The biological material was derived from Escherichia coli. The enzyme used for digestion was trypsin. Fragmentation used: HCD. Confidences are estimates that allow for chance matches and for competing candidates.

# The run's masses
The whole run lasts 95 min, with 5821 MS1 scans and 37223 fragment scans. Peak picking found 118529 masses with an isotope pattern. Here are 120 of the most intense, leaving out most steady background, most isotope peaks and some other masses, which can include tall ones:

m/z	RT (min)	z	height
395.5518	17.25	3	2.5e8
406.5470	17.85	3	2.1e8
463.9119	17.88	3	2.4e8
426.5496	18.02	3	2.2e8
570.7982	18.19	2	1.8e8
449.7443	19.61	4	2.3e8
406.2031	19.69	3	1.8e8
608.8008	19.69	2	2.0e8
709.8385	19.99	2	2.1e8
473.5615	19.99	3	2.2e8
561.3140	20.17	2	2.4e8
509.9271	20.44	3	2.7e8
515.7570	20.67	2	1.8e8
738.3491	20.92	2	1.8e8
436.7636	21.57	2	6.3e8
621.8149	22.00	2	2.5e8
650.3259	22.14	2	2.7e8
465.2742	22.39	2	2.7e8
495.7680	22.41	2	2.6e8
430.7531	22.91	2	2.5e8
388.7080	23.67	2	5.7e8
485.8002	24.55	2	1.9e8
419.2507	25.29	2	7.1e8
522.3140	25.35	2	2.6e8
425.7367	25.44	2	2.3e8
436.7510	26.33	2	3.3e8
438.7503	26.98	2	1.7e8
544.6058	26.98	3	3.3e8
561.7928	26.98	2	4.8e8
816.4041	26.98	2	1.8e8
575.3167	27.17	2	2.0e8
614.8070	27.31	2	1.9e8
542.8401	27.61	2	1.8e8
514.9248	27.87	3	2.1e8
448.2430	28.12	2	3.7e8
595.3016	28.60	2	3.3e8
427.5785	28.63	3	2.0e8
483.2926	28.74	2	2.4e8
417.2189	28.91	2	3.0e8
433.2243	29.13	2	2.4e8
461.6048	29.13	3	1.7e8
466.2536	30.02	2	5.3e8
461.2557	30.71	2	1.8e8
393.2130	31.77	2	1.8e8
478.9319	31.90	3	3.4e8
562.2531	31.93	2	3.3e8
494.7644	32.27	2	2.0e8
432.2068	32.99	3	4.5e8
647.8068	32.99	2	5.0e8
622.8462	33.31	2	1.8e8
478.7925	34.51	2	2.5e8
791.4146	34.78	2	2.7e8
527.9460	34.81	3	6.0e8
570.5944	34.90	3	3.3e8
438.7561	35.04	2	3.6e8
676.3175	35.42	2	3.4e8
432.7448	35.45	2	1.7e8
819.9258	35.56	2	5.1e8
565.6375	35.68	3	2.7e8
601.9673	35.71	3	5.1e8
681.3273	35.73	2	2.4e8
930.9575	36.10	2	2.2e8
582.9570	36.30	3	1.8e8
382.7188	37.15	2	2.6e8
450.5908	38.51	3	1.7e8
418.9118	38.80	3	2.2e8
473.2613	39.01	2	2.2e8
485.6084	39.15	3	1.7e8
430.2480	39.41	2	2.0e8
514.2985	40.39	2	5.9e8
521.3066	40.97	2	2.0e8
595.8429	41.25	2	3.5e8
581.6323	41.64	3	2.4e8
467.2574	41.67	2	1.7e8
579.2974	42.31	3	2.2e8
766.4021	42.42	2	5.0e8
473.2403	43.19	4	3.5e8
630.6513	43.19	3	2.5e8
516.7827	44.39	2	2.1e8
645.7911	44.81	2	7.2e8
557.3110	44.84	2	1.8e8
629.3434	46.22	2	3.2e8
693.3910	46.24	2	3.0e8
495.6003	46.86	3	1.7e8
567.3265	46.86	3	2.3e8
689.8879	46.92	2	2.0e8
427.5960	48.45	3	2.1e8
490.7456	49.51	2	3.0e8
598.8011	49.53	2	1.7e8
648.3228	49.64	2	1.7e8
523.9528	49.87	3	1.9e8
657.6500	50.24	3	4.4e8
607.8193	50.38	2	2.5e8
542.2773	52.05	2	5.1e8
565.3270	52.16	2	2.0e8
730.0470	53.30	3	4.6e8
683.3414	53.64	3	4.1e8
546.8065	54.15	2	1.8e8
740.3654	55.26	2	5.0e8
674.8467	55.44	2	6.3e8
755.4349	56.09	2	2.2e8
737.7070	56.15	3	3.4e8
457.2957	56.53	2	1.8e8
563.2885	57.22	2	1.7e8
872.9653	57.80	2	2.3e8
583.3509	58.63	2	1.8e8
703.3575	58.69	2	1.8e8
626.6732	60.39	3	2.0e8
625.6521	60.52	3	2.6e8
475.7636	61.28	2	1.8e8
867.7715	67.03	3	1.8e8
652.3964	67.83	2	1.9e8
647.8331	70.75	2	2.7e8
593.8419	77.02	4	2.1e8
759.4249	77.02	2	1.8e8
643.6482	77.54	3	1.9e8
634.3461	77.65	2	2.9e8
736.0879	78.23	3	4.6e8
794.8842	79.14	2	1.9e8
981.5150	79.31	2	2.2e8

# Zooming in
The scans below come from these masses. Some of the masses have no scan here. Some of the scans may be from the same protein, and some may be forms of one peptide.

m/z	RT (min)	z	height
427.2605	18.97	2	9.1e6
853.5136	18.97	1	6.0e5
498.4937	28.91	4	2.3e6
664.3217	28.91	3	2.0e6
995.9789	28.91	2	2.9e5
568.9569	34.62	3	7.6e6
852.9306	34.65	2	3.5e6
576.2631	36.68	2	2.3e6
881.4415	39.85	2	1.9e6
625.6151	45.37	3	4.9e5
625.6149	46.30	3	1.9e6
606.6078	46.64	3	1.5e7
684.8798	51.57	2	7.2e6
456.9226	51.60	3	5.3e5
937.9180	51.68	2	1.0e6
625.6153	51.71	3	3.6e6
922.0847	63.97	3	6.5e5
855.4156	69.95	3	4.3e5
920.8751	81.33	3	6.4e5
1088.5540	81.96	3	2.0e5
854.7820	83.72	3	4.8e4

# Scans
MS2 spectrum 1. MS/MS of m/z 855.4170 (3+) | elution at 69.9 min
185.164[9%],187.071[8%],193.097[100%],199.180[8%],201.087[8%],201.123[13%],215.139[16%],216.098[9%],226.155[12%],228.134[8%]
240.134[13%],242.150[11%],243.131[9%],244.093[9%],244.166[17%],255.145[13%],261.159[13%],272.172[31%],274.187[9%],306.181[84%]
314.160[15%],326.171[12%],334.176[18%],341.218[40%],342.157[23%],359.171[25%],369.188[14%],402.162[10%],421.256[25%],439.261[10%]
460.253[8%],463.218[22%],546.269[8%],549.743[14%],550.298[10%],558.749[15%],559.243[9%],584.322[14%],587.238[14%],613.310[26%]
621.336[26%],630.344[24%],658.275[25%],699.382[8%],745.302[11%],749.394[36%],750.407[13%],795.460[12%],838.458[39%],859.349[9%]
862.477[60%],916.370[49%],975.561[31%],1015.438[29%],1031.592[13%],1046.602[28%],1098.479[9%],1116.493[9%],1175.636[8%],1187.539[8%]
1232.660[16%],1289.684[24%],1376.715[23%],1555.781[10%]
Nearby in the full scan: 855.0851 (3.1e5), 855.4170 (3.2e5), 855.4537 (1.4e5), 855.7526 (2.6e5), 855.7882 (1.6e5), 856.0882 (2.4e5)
Ion assignments: 274.19 is y2; 421.26 is y3; 550.30 is y4; 621.34 is y5; 749.39 is y6; 862.48 is y7; 975.56 is y8; 1046.60 is y9; 1175.64 is y10; 1232.66 is y11; 1289.68 is y12; 1376.72 is y13; 402.16 is b7++; 559.24 is b11++; 658.28 is b14-NH3++; 216.10 is internal ASG; 244.09 is internal GGE
Suggested sequence: (ac)-HFM(ox)NASGGGVTASGGEAILQAEFVR
ID confidence: 0.75

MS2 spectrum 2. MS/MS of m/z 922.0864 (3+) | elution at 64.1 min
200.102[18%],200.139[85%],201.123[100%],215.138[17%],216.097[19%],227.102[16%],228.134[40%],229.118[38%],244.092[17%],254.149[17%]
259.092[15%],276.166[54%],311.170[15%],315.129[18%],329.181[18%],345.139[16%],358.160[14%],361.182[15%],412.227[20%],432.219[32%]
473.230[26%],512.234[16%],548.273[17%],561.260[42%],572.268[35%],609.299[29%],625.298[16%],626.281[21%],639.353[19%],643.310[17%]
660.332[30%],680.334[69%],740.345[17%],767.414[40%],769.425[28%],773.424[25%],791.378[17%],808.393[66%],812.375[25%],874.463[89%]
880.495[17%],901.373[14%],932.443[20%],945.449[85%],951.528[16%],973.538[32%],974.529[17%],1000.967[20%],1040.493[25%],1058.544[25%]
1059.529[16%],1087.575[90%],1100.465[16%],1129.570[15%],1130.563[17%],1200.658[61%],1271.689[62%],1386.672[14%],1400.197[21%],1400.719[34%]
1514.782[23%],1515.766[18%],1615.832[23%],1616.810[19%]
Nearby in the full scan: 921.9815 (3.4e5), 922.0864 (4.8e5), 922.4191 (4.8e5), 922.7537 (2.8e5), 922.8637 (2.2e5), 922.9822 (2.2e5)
Ion assignments: 276.17 is y2; 609.30 is y5; 680.33 is y6; 808.39 is y7; 945.45 is y8; 473.23 is y8++; 1058.54 is y9; 1129.57 is y10; 1386.67 is y12; 932.44 is y16++; 1000.97 is y17++; 229.12 is b2; 358.16 is b3; 901.37 is b7; 1100.47 is b9; 201.12 is a2
Suggested sequence: DIEENYHAQFMEQALHQAGFETR
ID confidence: 0.99

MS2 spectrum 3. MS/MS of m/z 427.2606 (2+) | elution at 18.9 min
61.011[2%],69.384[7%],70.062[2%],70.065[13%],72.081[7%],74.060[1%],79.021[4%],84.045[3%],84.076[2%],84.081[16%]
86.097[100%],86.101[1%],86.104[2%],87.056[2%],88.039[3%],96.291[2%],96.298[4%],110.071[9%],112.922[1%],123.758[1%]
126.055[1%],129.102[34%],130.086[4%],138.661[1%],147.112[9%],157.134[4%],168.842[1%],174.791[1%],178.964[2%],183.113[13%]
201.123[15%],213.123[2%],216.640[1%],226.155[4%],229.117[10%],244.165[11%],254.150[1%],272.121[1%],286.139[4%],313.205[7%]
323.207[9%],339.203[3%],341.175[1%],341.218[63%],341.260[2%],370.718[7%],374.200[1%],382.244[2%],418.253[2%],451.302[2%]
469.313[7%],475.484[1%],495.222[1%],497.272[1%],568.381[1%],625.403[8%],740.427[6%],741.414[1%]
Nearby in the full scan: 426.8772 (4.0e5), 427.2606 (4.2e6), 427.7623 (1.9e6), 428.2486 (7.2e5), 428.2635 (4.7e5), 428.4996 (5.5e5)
Ion assignments: 147.11 is y1; 244.17 is y2; 341.22 is y3; 469.31 is y4; 568.38 is y5; 625.40 is y6; 313.21 is y6++; 740.43 is y7; 370.72 is y7++; 229.12 is b2; 286.14 is b3; 129.10 is y1-H2O; 130.09 is y1-NH3; 226.16 is y2-H2O; 323.21 is y3-H2O; 451.30 is y4-H2O; 201.12 is a2; 418.25 is p-H2O++; 272.12 is internal DGV; 382.24 is internal GVKP; 70.07 is imm(P); 72.08 is imm(V); 84.08 is imm(K-NH3); 86.10 is imm(L/I); 88.04 is imm(D)
Suggested sequence: LDGVKPPK
ID confidence: 0.99

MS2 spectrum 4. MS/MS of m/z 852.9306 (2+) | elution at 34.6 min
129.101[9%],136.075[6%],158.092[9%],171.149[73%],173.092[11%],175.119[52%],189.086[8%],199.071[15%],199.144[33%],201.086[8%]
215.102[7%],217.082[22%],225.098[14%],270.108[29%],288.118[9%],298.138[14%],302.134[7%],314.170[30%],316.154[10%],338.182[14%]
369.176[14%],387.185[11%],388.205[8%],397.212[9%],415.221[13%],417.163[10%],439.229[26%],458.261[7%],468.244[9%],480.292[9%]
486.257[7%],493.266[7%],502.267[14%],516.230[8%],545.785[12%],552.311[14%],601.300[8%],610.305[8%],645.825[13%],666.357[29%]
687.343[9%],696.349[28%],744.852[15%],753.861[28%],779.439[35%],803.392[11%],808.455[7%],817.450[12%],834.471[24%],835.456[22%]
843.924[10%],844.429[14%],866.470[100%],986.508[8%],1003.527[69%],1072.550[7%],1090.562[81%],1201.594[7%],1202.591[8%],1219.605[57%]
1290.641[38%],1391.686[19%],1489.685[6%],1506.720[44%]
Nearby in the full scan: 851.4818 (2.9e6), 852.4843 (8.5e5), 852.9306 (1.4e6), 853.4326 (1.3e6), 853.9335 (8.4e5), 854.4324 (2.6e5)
Ion assignments: 175.12 is y1; 338.18 is y2; 439.23 is y3; 552.31 is y4; 666.36 is y5; 779.44 is y6; 866.47 is y7; 1003.53 is y8; 502.27 is y8++; 1090.56 is y9; 545.79 is y9++; 1219.61 is y10; 610.31 is y10++; 1290.64 is y11; 645.83 is y11++; 1391.69 is y12; 696.35 is y12++; 1506.72 is y13; 753.86 is y13++; 803.39 is y14++; 199.14 is b2; 314.17 is b3; 415.22 is b4; 486.26 is b5; 158.09 is y1-NH3; 986.51 is y8-NH3; 493.27 is y8-H2O++; 1072.55 is y9-H2O; 1201.59 is y10-H2O; 601.30 is y10-H2O++; 687.34 is y12-H2O++; 1489.69 is y13-NH3; 744.85 is y13-H2O++; 397.21 is b4-H2O; 468.24 is b5-H2O; 171.15 is a2; 458.26 is a5; 843.92 is p-H2O++; 173.09 is internal TA; 189.09 is internal DT-CO; 199.07 is internal DT-H2O; 201.09 is internal AE; 215.10 is internal VD; 217.08 is internal DT; 225.10 is internal SH; 270.11 is internal DTA-H2O; 288.12 is internal DTA; 302.13 is internal TAE; 387.19 is internal VDTA; 417.16 is internal DTAE; 136.08 is imm(Y); 844.43 is p-H2O++ iso1; 1202.59 is y10-H2O iso1
Suggested sequence: VVDTAESHSLNLTYR
ID confidence: 0.99

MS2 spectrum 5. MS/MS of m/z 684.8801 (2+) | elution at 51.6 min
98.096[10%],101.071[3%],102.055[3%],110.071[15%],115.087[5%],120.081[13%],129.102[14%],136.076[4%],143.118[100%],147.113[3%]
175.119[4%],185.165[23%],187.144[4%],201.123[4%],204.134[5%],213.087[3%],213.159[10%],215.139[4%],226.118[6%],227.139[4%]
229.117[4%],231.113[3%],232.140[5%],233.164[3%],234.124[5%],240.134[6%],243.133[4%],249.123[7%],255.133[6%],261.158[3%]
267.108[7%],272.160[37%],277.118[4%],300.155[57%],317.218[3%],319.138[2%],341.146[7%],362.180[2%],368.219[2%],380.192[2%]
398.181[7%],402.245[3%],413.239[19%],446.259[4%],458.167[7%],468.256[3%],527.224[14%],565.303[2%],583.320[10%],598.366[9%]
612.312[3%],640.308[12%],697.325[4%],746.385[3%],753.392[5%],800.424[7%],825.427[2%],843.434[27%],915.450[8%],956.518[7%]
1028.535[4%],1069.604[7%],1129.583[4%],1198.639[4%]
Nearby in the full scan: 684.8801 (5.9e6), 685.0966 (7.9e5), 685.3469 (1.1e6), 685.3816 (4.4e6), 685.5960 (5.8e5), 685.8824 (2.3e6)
Ion assignments: 147.11 is y1; 204.13 is y2; 317.22 is y3; 446.26 is y4; 583.32 is y5; 746.39 is y6; 843.43 is y7; 956.52 is y8; 1069.60 is y9; 1198.64 is y10; 300.16 is b2; 413.24 is b3; 129.10 is y1-H2O; 565.30 is y5-H2O; 825.43 is y7-H2O; 143.12 is a1; 272.16 is a2; 215.14 is internal EL-CO; 243.13 is internal EL; 267.11 is internal HE; 362.18 is internal HEL-H2O; 380.19 is internal HEL; 398.18 is internal PYH; 527.22 is internal PYHE; 640.31 is internal PYHEL; 697.33 is internal PYHELG; 102.06 is imm(E); 110.07 is imm(H); 136.08 is imm(Y)
Suggested sequence: (cam)-IELLPYHELGK
ID confidence: 0.85

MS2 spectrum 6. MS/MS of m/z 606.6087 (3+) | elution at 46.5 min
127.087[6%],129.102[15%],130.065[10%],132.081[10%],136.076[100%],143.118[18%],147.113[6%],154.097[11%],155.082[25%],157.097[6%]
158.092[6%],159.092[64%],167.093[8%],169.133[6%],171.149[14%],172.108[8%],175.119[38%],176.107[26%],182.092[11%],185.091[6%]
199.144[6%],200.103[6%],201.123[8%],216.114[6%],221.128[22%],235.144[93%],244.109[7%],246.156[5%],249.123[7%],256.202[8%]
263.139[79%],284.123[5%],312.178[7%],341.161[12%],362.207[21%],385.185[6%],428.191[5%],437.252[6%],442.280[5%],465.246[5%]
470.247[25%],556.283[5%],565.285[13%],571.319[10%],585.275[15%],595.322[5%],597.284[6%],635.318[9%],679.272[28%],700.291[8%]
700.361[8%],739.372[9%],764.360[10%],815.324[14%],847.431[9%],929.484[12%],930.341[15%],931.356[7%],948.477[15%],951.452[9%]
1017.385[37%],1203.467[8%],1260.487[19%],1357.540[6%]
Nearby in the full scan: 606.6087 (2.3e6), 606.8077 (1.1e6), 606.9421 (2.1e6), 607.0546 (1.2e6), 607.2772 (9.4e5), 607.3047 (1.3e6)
Ion assignments: 175.12 is y1; 312.18 is y2; 470.25 is y4; 585.28 is y5; 815.32 is y7; 1017.39 is y9; 1203.47 is y10; 1260.49 is y11; 1357.54 is y12; 679.27 is y12++; 263.14 is b2; 362.21 is b3; 158.09 is y1-NH3; 235.14 is a2; 127.09 is internal PG-CO; 155.08 is internal PG; 171.15 is internal VV-CO; 199.14 is internal VV; 216.11 is internal GW-CO; 244.11 is internal GW; 341.16 is internal PGW; 428.19 is internal PGWS; 136.08 is imm(Y); 159.09 is imm(W)
Suggested sequence: YVVVPGWSDDDDSAHR
ID confidence: 0.99
Apparently also in the isolation window: FTPSPVHDGLHLTAPDGSSAYVR, 4+, precursor 606.80. Ions: 249.12 is b2; 437.25 is y3; 595.32 is y5; 739.37 is y7; 951.45 is y9

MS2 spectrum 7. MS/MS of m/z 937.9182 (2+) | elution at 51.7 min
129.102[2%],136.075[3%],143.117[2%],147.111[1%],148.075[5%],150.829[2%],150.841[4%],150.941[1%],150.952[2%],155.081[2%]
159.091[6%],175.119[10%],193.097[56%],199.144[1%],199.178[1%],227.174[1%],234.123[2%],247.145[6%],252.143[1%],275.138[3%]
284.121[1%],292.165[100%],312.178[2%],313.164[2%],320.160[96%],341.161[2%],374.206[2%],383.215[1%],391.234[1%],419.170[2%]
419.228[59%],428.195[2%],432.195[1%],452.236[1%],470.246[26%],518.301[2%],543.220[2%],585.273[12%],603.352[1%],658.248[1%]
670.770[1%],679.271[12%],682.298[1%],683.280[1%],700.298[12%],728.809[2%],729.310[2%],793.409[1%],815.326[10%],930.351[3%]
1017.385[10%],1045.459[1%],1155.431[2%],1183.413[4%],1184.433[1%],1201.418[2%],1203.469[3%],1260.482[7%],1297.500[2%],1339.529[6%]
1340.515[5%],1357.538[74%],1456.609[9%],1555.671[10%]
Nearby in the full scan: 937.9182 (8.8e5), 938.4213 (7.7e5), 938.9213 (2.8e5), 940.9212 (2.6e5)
Against scan 6, the neutral mass is about 57.02 Da heavier. Recurring here: that scan's y4, y5, y7, y9, y10, y11, y12 and y12++. Shifted by that mass: scan 6's b2 to 320.16, b3 to 419.23.
Ion assignments: 175.12 is y1; 312.18 is y2; 383.22 is y3; 470.25 is y4; 585.27 is y5; 700.30 is y6; 815.33 is y7; 930.35 is y8; 1017.39 is y9; 1203.47 is y10; 1260.48 is y11; 1357.54 is y12; 679.27 is y12++; 1456.61 is y13; 728.81 is y13++; 1555.67 is y14; 320.16 is b2; 419.23 is b3; 518.30 is b4; 452.24 is y4-H2O; 682.30 is y6-H2O; 683.28 is y6-NH3; 1339.53 is y12-H2O; 1340.52 is y12-NH3; 193.10 is a1; 292.17 is a2; 391.23 is a3; 155.08 is internal PG; 199.14 is internal VV; 341.16 is internal PGW; 428.20 is internal PGWS; 543.22 is internal PGWSD; 658.25 is internal PGWSDD; 136.08 is imm(Y); 159.09 is imm(W); 729.31 is y13++ iso1
Suggested sequence: (cam)-YVVVPGWSDDDDSAHR
ID confidence: 0.75

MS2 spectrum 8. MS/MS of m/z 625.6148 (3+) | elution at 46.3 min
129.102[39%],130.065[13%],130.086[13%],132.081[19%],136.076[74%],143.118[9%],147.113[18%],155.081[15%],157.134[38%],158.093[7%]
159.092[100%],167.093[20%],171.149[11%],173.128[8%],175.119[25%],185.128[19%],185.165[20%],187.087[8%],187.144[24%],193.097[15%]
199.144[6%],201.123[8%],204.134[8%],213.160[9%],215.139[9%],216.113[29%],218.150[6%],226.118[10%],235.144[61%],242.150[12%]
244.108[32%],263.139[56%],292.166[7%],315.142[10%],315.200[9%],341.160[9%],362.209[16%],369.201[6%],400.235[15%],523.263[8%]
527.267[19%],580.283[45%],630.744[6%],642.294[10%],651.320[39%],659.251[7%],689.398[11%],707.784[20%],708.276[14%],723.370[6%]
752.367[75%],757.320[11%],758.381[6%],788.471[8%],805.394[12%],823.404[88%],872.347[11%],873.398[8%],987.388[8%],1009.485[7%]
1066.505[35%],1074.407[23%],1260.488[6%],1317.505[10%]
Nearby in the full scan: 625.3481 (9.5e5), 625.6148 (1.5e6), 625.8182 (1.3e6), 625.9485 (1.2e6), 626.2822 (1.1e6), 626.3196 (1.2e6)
Relative to scan 6, this peptide measures about 57.02 Da heavier. Recurring here: scan 6's b2, b3 and y1. Shifted by that mass: that scan's y2 to 369.20, y4 to 527.27, y5 to 642.29, y7 to 872.35, y9 to 1074.41.
Ion assignments: 175.12 is y1; 369.20 is y2; 527.27 is y4; 642.29 is y5; 757.32 is y6; 872.35 is y7; 1074.41 is y9; 1260.49 is y10; 630.74 is y10++; 1317.51 is y11; 659.25 is y11++; 707.78 is y12++; 263.14 is b2; 362.21 is b3; 158.09 is y1-NH3; 235.14 is a2; 341.16 is internal PGW; 136.08 is imm(Y); 159.09 is imm(W)
Suggested sequence: YVVVPGWSDDDDSAH(cam)R
ID confidence: 0.90

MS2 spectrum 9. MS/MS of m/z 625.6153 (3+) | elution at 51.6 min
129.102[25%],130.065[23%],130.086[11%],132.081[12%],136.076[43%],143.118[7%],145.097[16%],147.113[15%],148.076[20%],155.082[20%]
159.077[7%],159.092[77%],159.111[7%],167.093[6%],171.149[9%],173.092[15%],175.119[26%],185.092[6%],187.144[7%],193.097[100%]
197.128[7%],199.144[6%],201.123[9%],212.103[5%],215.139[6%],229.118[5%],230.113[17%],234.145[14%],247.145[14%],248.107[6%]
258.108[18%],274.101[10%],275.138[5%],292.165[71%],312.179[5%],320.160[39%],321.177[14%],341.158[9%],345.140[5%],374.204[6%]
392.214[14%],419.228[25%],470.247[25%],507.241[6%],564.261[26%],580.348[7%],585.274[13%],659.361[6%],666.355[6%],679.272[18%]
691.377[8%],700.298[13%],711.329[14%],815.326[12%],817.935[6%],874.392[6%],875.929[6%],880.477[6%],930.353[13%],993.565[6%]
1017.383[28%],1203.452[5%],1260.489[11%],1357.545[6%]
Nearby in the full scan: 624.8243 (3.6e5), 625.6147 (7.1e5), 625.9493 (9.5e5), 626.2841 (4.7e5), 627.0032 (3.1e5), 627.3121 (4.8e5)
Against scan 6, this peptide measures about 57.02 Da heavier. Shared peaks include scan 6's y2, y4, y5, y7, y9, y11, y12 and y12++. Moved by the same mass: that scan's b2 to 320.16, b3 to 419.23.
Ion assignments: 175.12 is y1; 312.18 is y2; 470.25 is y4; 585.27 is y5; 700.30 is y6; 815.33 is y7; 930.35 is y8; 1017.38 is y9; 1260.49 is y11; 1357.55 is y12; 679.27 is y12++; 320.16 is b2; 419.23 is b3; 193.10 is a1; 292.17 is a2; 155.08 is internal PG; 159.08 is internal SA; 171.15 is internal VV-CO; 197.13 is internal VP; 199.14 is internal VV; 274.10 is internal DSA; 341.16 is internal PGW; 136.08 is imm(Y); 159.09 is imm(W)
Suggested sequence: (cam)-YVVVPGWSDDDDSAHR
ID confidence: 0.70

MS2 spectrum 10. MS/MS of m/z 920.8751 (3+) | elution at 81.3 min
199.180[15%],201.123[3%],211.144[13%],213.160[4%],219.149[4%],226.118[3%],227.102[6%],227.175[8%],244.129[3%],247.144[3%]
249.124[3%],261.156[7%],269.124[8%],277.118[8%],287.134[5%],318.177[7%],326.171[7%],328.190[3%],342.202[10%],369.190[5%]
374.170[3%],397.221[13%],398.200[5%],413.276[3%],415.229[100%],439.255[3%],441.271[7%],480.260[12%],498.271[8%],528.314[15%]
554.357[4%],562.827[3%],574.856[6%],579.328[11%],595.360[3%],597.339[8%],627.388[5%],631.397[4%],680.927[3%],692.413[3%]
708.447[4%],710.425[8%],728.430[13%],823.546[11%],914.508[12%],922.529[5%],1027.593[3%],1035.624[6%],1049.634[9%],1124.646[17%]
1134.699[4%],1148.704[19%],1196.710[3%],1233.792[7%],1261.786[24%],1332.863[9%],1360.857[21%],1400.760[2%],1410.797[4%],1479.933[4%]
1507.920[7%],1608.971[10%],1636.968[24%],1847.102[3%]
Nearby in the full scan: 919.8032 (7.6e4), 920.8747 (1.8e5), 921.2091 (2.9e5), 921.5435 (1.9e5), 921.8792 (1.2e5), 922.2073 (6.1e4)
Ion assignments: 261.16 is y2; 318.18 is y3; 415.23 is y4; 528.31 is y5; 627.39 is y6; 728.43 is y7; 914.51 is y8; 1027.59 is y9; 1124.65 is y10; 562.83 is y10++; 1400.76 is y12; 227.18 is b2; 342.20 is b3; 441.27 is b4; 554.36 is b5; 823.55 is b7; 1049.63 is b9; 1148.70 is b10; 574.86 is b10++; 1261.79 is b11; 631.40 is b11++; 1360.86 is b12; 680.93 is b12++; 1507.92 is b13; 1636.97 is b14; 1847.10 is b16; 244.13 is y2-NH3; 397.22 is y4-H2O; 398.20 is y4-NH3; 710.43 is y7-H2O; 199.18 is a2; 413.28 is a4; 1233.79 is a11; 1332.86 is a12; 1479.93 is a13; 1608.97 is a14; 201.12 is internal TV; 211.14 is internal PL; 213.16 is internal VL; 219.15 is internal VF-CO; 227.10 is internal PE; 247.14 is internal VF; 249.12 is internal FE-CO; 269.12 is internal PGN; 277.12 is internal FE; 326.17 is internal PEV; 374.17 is internal FEP; 439.26 is internal PEVL; 498.27 is internal PLWT; 597.34 is internal PLWTV
Suggested sequence: LIDVLLRPEVLVFEPLWTVIPGNK
ID confidence: 0.99

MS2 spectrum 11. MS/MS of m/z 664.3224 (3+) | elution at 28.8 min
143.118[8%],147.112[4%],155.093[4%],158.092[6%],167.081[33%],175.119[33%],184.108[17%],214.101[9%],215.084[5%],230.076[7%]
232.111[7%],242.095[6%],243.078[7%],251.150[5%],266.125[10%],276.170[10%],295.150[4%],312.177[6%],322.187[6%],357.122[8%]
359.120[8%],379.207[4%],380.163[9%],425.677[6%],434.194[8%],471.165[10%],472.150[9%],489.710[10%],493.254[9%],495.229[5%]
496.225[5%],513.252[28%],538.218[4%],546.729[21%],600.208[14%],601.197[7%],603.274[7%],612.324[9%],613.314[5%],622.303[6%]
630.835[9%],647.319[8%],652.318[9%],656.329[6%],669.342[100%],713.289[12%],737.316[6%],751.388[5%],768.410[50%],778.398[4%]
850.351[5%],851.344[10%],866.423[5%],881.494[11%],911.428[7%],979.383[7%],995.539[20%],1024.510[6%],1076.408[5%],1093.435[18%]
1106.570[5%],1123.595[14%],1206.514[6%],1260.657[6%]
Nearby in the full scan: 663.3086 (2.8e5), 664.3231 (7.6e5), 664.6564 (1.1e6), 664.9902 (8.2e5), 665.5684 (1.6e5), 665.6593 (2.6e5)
Ion assignments: 175.12 is y1; 312.18 is y2; 513.25 is y4; 612.32 is y5; 669.34 is y6; 768.41 is y7; 881.49 is y8; 995.54 is y9; 1123.60 is y10; 1260.66 is y11; 630.84 is y11++; 866.42 is y15++; 158.09 is y1-NH3; 295.15 is y2-NH3; 496.23 is y4-NH3; 652.32 is y6-NH3; 751.39 is y7-NH3; 1106.57 is y10-NH3; 242.10 is b2-H2O; 243.08 is b2-NH3; 357.12 is b3-NH3; 471.17 is b4-H2O; 472.15 is b4-NH3; 600.21 is b5-H2O; 601.20 is b5-NH3; 713.29 is b6-H2O; 850.35 is b7-H2O; 425.68 is b7-H2O++; 489.71 is b8-H2O++; 1093.44 is b9-NH3; 546.73 is b9-H2O++; 1206.51 is b10-NH3; 603.27 is b10-H2O++; 232.11 is a2; 230.08 is internal ND; 251.15 is internal IH; 266.13 is internal HQ; 359.12 is internal NDE; 379.21 is internal IHQ; 493.25 is internal IHQN
Suggested sequence: QMNDEIHQNLVGVSNHR
ID confidence: 0.99

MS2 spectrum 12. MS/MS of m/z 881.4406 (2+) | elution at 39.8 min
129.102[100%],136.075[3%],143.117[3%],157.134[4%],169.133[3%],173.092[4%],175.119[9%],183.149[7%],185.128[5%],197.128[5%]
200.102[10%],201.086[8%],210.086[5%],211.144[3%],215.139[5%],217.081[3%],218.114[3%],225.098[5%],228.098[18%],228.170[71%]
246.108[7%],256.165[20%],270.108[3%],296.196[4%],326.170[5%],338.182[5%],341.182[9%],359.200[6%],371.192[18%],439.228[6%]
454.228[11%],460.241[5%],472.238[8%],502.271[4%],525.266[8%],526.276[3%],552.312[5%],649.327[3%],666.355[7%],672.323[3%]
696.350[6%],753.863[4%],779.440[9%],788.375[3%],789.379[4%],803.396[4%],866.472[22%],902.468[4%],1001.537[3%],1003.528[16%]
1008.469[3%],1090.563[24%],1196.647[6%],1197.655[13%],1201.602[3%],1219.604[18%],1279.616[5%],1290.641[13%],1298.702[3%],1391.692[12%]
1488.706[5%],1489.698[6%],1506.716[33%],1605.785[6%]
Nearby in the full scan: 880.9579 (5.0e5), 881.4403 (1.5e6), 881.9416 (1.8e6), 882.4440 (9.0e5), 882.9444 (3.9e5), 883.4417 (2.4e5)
Against scan 4, the neutral mass is about 57.02 Da heavier. Recurring here: that scan's y9, y10, y11, y12, y12++, y13, y13++ and y14++. Moved by the same mass: scan 4's b2 to 256.17, b3 to 371.19, b4 to 472.24.
Ion assignments: 175.12 is y1; 338.18 is y2; 439.23 is y3; 552.31 is y4; 666.36 is y5; 779.44 is y6; 866.47 is y7; 1003.53 is y8; 502.27 is y8++; 1090.56 is y9; 1219.60 is y10; 1290.64 is y11; 1391.69 is y12; 696.35 is y12++; 1506.72 is y13; 753.86 is y13++; 1605.79 is y14; 803.40 is y14++; 256.17 is b2; 371.19 is b3; 472.24 is b4; 672.32 is b6; 649.33 is y5-NH3; 1201.60 is y10-H2O; 1488.71 is y13-H2O; 1489.70 is y13-NH3; 454.23 is b4-H2O; 525.27 is b5-H2O; 129.10 is a1; 228.17 is a2; 173.09 is internal TA; 197.13 is internal LT-H2O; 201.09 is internal AE; 215.14 is internal LT; 217.08 is internal DT; 225.10 is internal SH; 136.08 is imm(Y)
Suggested sequence: (cam)-VVDTAESHSLNLTYR
ID confidence: 0.80

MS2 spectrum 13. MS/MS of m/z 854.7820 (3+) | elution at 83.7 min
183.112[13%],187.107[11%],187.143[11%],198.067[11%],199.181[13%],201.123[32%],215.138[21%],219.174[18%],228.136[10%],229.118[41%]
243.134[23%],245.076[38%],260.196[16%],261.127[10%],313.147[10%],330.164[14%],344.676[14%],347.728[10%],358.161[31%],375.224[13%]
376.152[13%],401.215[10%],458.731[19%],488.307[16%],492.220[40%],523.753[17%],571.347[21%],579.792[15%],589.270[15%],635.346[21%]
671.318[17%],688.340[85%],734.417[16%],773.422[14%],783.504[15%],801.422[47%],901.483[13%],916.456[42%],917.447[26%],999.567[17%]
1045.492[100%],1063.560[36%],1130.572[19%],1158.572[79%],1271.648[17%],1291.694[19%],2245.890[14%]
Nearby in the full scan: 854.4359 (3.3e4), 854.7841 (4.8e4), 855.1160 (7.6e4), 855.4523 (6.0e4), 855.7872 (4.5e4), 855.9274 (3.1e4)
Ion assignments: 260.20 is y2; 375.22 is y3; 488.31 is y4; 635.35 is y5; 734.42 is y6; 1063.56 is y9; 1291.69 is y11; 492.22 is b3; 589.27 is b4; 688.34 is b5; 344.68 is b5++; 801.42 is b6; 401.22 is b6++; 916.46 is b7; 458.73 is b7++; 1045.49 is b8; 1158.57 is b9; 579.79 is b9++; 1271.65 is b10; 571.35 is y5-CH4SO; 999.57 is y9-CH4SO; 671.32 is b5-NH3; 183.11 is internal VT-H2O; 201.12 is internal VT; 215.14 is internal EL-CO; 229.12 is internal ID; 243.13 is internal EL; 245.08 is internal DE; 261.13 is internal M(ox)L; 330.16 is internal EVT; 358.16 is internal IDE; 376.15 is internal YDP
Suggested sequence: (cam)-RYDPVIDELLEVTDLVM(ox)LDLK
ID confidence: 0.70

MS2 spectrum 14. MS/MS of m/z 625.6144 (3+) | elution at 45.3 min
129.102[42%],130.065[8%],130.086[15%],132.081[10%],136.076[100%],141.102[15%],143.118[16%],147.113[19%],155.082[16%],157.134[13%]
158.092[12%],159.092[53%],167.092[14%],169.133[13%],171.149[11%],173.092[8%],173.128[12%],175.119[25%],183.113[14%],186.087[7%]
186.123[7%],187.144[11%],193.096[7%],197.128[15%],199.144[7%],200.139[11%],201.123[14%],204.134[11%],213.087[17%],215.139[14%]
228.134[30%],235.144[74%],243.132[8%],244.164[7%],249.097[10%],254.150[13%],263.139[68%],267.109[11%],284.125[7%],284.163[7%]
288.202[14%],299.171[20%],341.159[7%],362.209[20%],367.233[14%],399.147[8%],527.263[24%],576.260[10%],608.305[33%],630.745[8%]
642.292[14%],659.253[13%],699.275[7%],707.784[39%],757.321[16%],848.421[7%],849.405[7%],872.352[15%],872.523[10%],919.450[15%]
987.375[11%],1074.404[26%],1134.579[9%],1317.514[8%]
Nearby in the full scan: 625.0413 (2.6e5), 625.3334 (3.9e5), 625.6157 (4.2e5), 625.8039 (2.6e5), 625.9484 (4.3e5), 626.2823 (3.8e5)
The same precursor as scan 8. Shared peaks include scan 8's y5, y6, y7, y9, y10++, y11, y11++ and y12++.
Ion assignments: 175.12 is y1; 527.26 is y4; 642.29 is y5; 757.32 is y6; 872.35 is y7; 987.38 is y8; 1074.40 is y9; 630.75 is y10++; 1317.51 is y11; 659.25 is y11++; 707.78 is y12++; 263.14 is b2; 362.21 is b3; 158.09 is y1-NH3; 699.28 is y12-NH3++; 235.14 is a2; 155.08 is internal PG; 169.13 is internal VP-CO; 171.15 is internal VV-CO; 197.13 is internal VP; 199.14 is internal VV; 254.15 is internal VPG; 341.16 is internal PGW; 136.08 is imm(Y); 159.09 is imm(W)
Suggested sequence: YVVVPGWSDDDDSAH(cam)R
ID confidence: 0.70

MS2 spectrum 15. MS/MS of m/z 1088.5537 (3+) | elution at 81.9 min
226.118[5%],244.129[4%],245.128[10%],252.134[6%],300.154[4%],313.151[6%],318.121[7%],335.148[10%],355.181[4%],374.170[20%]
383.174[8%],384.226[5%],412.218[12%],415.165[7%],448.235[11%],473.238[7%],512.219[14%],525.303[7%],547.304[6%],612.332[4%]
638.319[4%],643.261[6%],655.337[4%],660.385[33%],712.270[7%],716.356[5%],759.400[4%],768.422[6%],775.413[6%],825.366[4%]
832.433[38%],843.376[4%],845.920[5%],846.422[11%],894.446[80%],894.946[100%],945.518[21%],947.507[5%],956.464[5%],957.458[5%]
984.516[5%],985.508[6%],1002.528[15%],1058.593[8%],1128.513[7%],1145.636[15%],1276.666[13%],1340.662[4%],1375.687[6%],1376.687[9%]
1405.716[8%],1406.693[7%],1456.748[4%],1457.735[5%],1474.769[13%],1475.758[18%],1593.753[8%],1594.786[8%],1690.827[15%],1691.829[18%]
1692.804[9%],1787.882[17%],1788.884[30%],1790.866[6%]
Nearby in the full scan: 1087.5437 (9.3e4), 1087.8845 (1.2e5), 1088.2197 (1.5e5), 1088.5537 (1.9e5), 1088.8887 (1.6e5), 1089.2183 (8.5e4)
Ion assignments: 335.15 is y2; 448.24 is y3; 547.30 is y4; 660.39 is y5; 775.41 is y6; 832.43 is y7; 945.52 is y8; 1058.59 is y9; 1145.64 is y10; 1276.67 is y11; 1405.72 is y12; 1690.83 is y15; 845.92 is y15++; 1787.88 is y16; 894.45 is y16++; 244.13 is b2; 655.34 is b6; 768.42 is b7; 1002.53 is b9; 1375.69 is b12; 1474.77 is b13; 318.12 is y2-NH3; 226.12 is b2-H2O; 638.32 is b6-NH3; 984.52 is b9-H2O; 985.51 is b9-NH3; 1456.75 is b13-H2O; 1457.74 is b13-NH3; 245.13 is internal FP; 252.13 is internal PPG; 313.15 is internal PTN; 374.17 is internal PFE; 383.17 is internal PPGM; 412.22 is internal PTNV; 415.17 is internal PGME; 473.24 is internal PFEV; 512.22 is internal PPGME; 525.30 is internal PTNVL; 612.33 is internal PTNVLS; 643.26 is internal PPGMEM; 846.42 is y15++ iso1; 894.95 is y16++ iso1; 1376.69 is b12 iso1; 1691.83 is y15 iso1; 1788.88 is y16 iso1
Suggested sequence: DKPTNVLSFPFEVPPGMEMSLLGDLVIC(cam)R via the M+2 peak
ID confidence: 0.99

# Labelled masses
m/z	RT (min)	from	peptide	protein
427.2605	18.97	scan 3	LDGVKPPK	pflA
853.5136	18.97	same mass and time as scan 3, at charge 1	LDGVKPPK	pflA
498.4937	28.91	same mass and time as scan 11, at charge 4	QMNDEIHQNLVGVSNHR	pflA
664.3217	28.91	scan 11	QMNDEIHQNLVGVSNHR	pflA
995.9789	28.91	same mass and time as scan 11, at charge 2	QMNDEIHQNLVGVSNHR	pflA
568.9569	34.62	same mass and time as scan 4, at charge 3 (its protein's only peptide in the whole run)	VVDTAESHSLNLTYR	ybeY (rests on one peptide)
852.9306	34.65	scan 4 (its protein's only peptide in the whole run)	VVDTAESHSLNLTYR	ybeY (rests on one peptide)
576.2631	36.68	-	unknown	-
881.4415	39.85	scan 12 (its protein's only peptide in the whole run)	(cam)-VVDTAESHSLNLTYR (uncertain)	ybeY, if the peptide is right (rests on one peptide)
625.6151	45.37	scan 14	YVVVPGWSDDDDSAH(cam)R (uncertain)	pflA, if the peptide is right
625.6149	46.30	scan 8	YVVVPGWSDDDDSAH(cam)R	pflA
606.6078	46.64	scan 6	YVVVPGWSDDDDSAHR	pflA
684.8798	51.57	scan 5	(cam)-IELLPYHELGK	pflA
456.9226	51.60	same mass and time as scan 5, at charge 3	(cam)-IELLPYHELGK	pflA
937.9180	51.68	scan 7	(cam)-YVVVPGWSDDDDSAHR (uncertain)	pflA, if the peptide is right
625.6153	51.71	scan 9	(cam)-YVVVPGWSDDDDSAHR (uncertain)	pflA, if the peptide is right
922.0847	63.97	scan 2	DIEENYHAQFMEQALHQAGFETR	gss
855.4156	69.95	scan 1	(ac)-HFM(ox)NASGGGVTASGGEAILQAEFVR (uncertain)	pflA, if the peptide is right
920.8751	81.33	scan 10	LIDVLLRPEVLVFEPLWTVIPGNK	gss
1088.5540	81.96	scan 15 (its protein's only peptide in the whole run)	DKPTNVLSFPFEVPPGMEMSLLGDLVIC(cam)R via the M+2 peak	ybeY (rests on one peptide)
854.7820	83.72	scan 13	(cam)-RYDPVIDELLEVTDLVM(ox)LDLK (uncertain)	pflA, if the peptide is right

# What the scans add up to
- Scans 2 and 10: 2 peptides of Bifunctional glutathionylspermidine synthetase/amidase (gss, P0AES0). These scans cover residues 389-411 and 475-498 of its 619 residues.
- Scans 3, 5, 6, 8 and 11: 4 peptides of Pyruvate formate-lyase 1-activating enzyme (pflA, P0A9N6). These scans cover residues 133-149, 168-183, 197-207 and 219-226 of its 246 residues. Scans 1, 7, 9, 13 and 14 may belong here too.
- Scans 4 and 15: 2 peptides of Endoribonuclease YbeY (ybeY, Q8XBK1). These scans cover residues 45-59 and 62-90 of its 155 residues. Scan 12 may belong here too.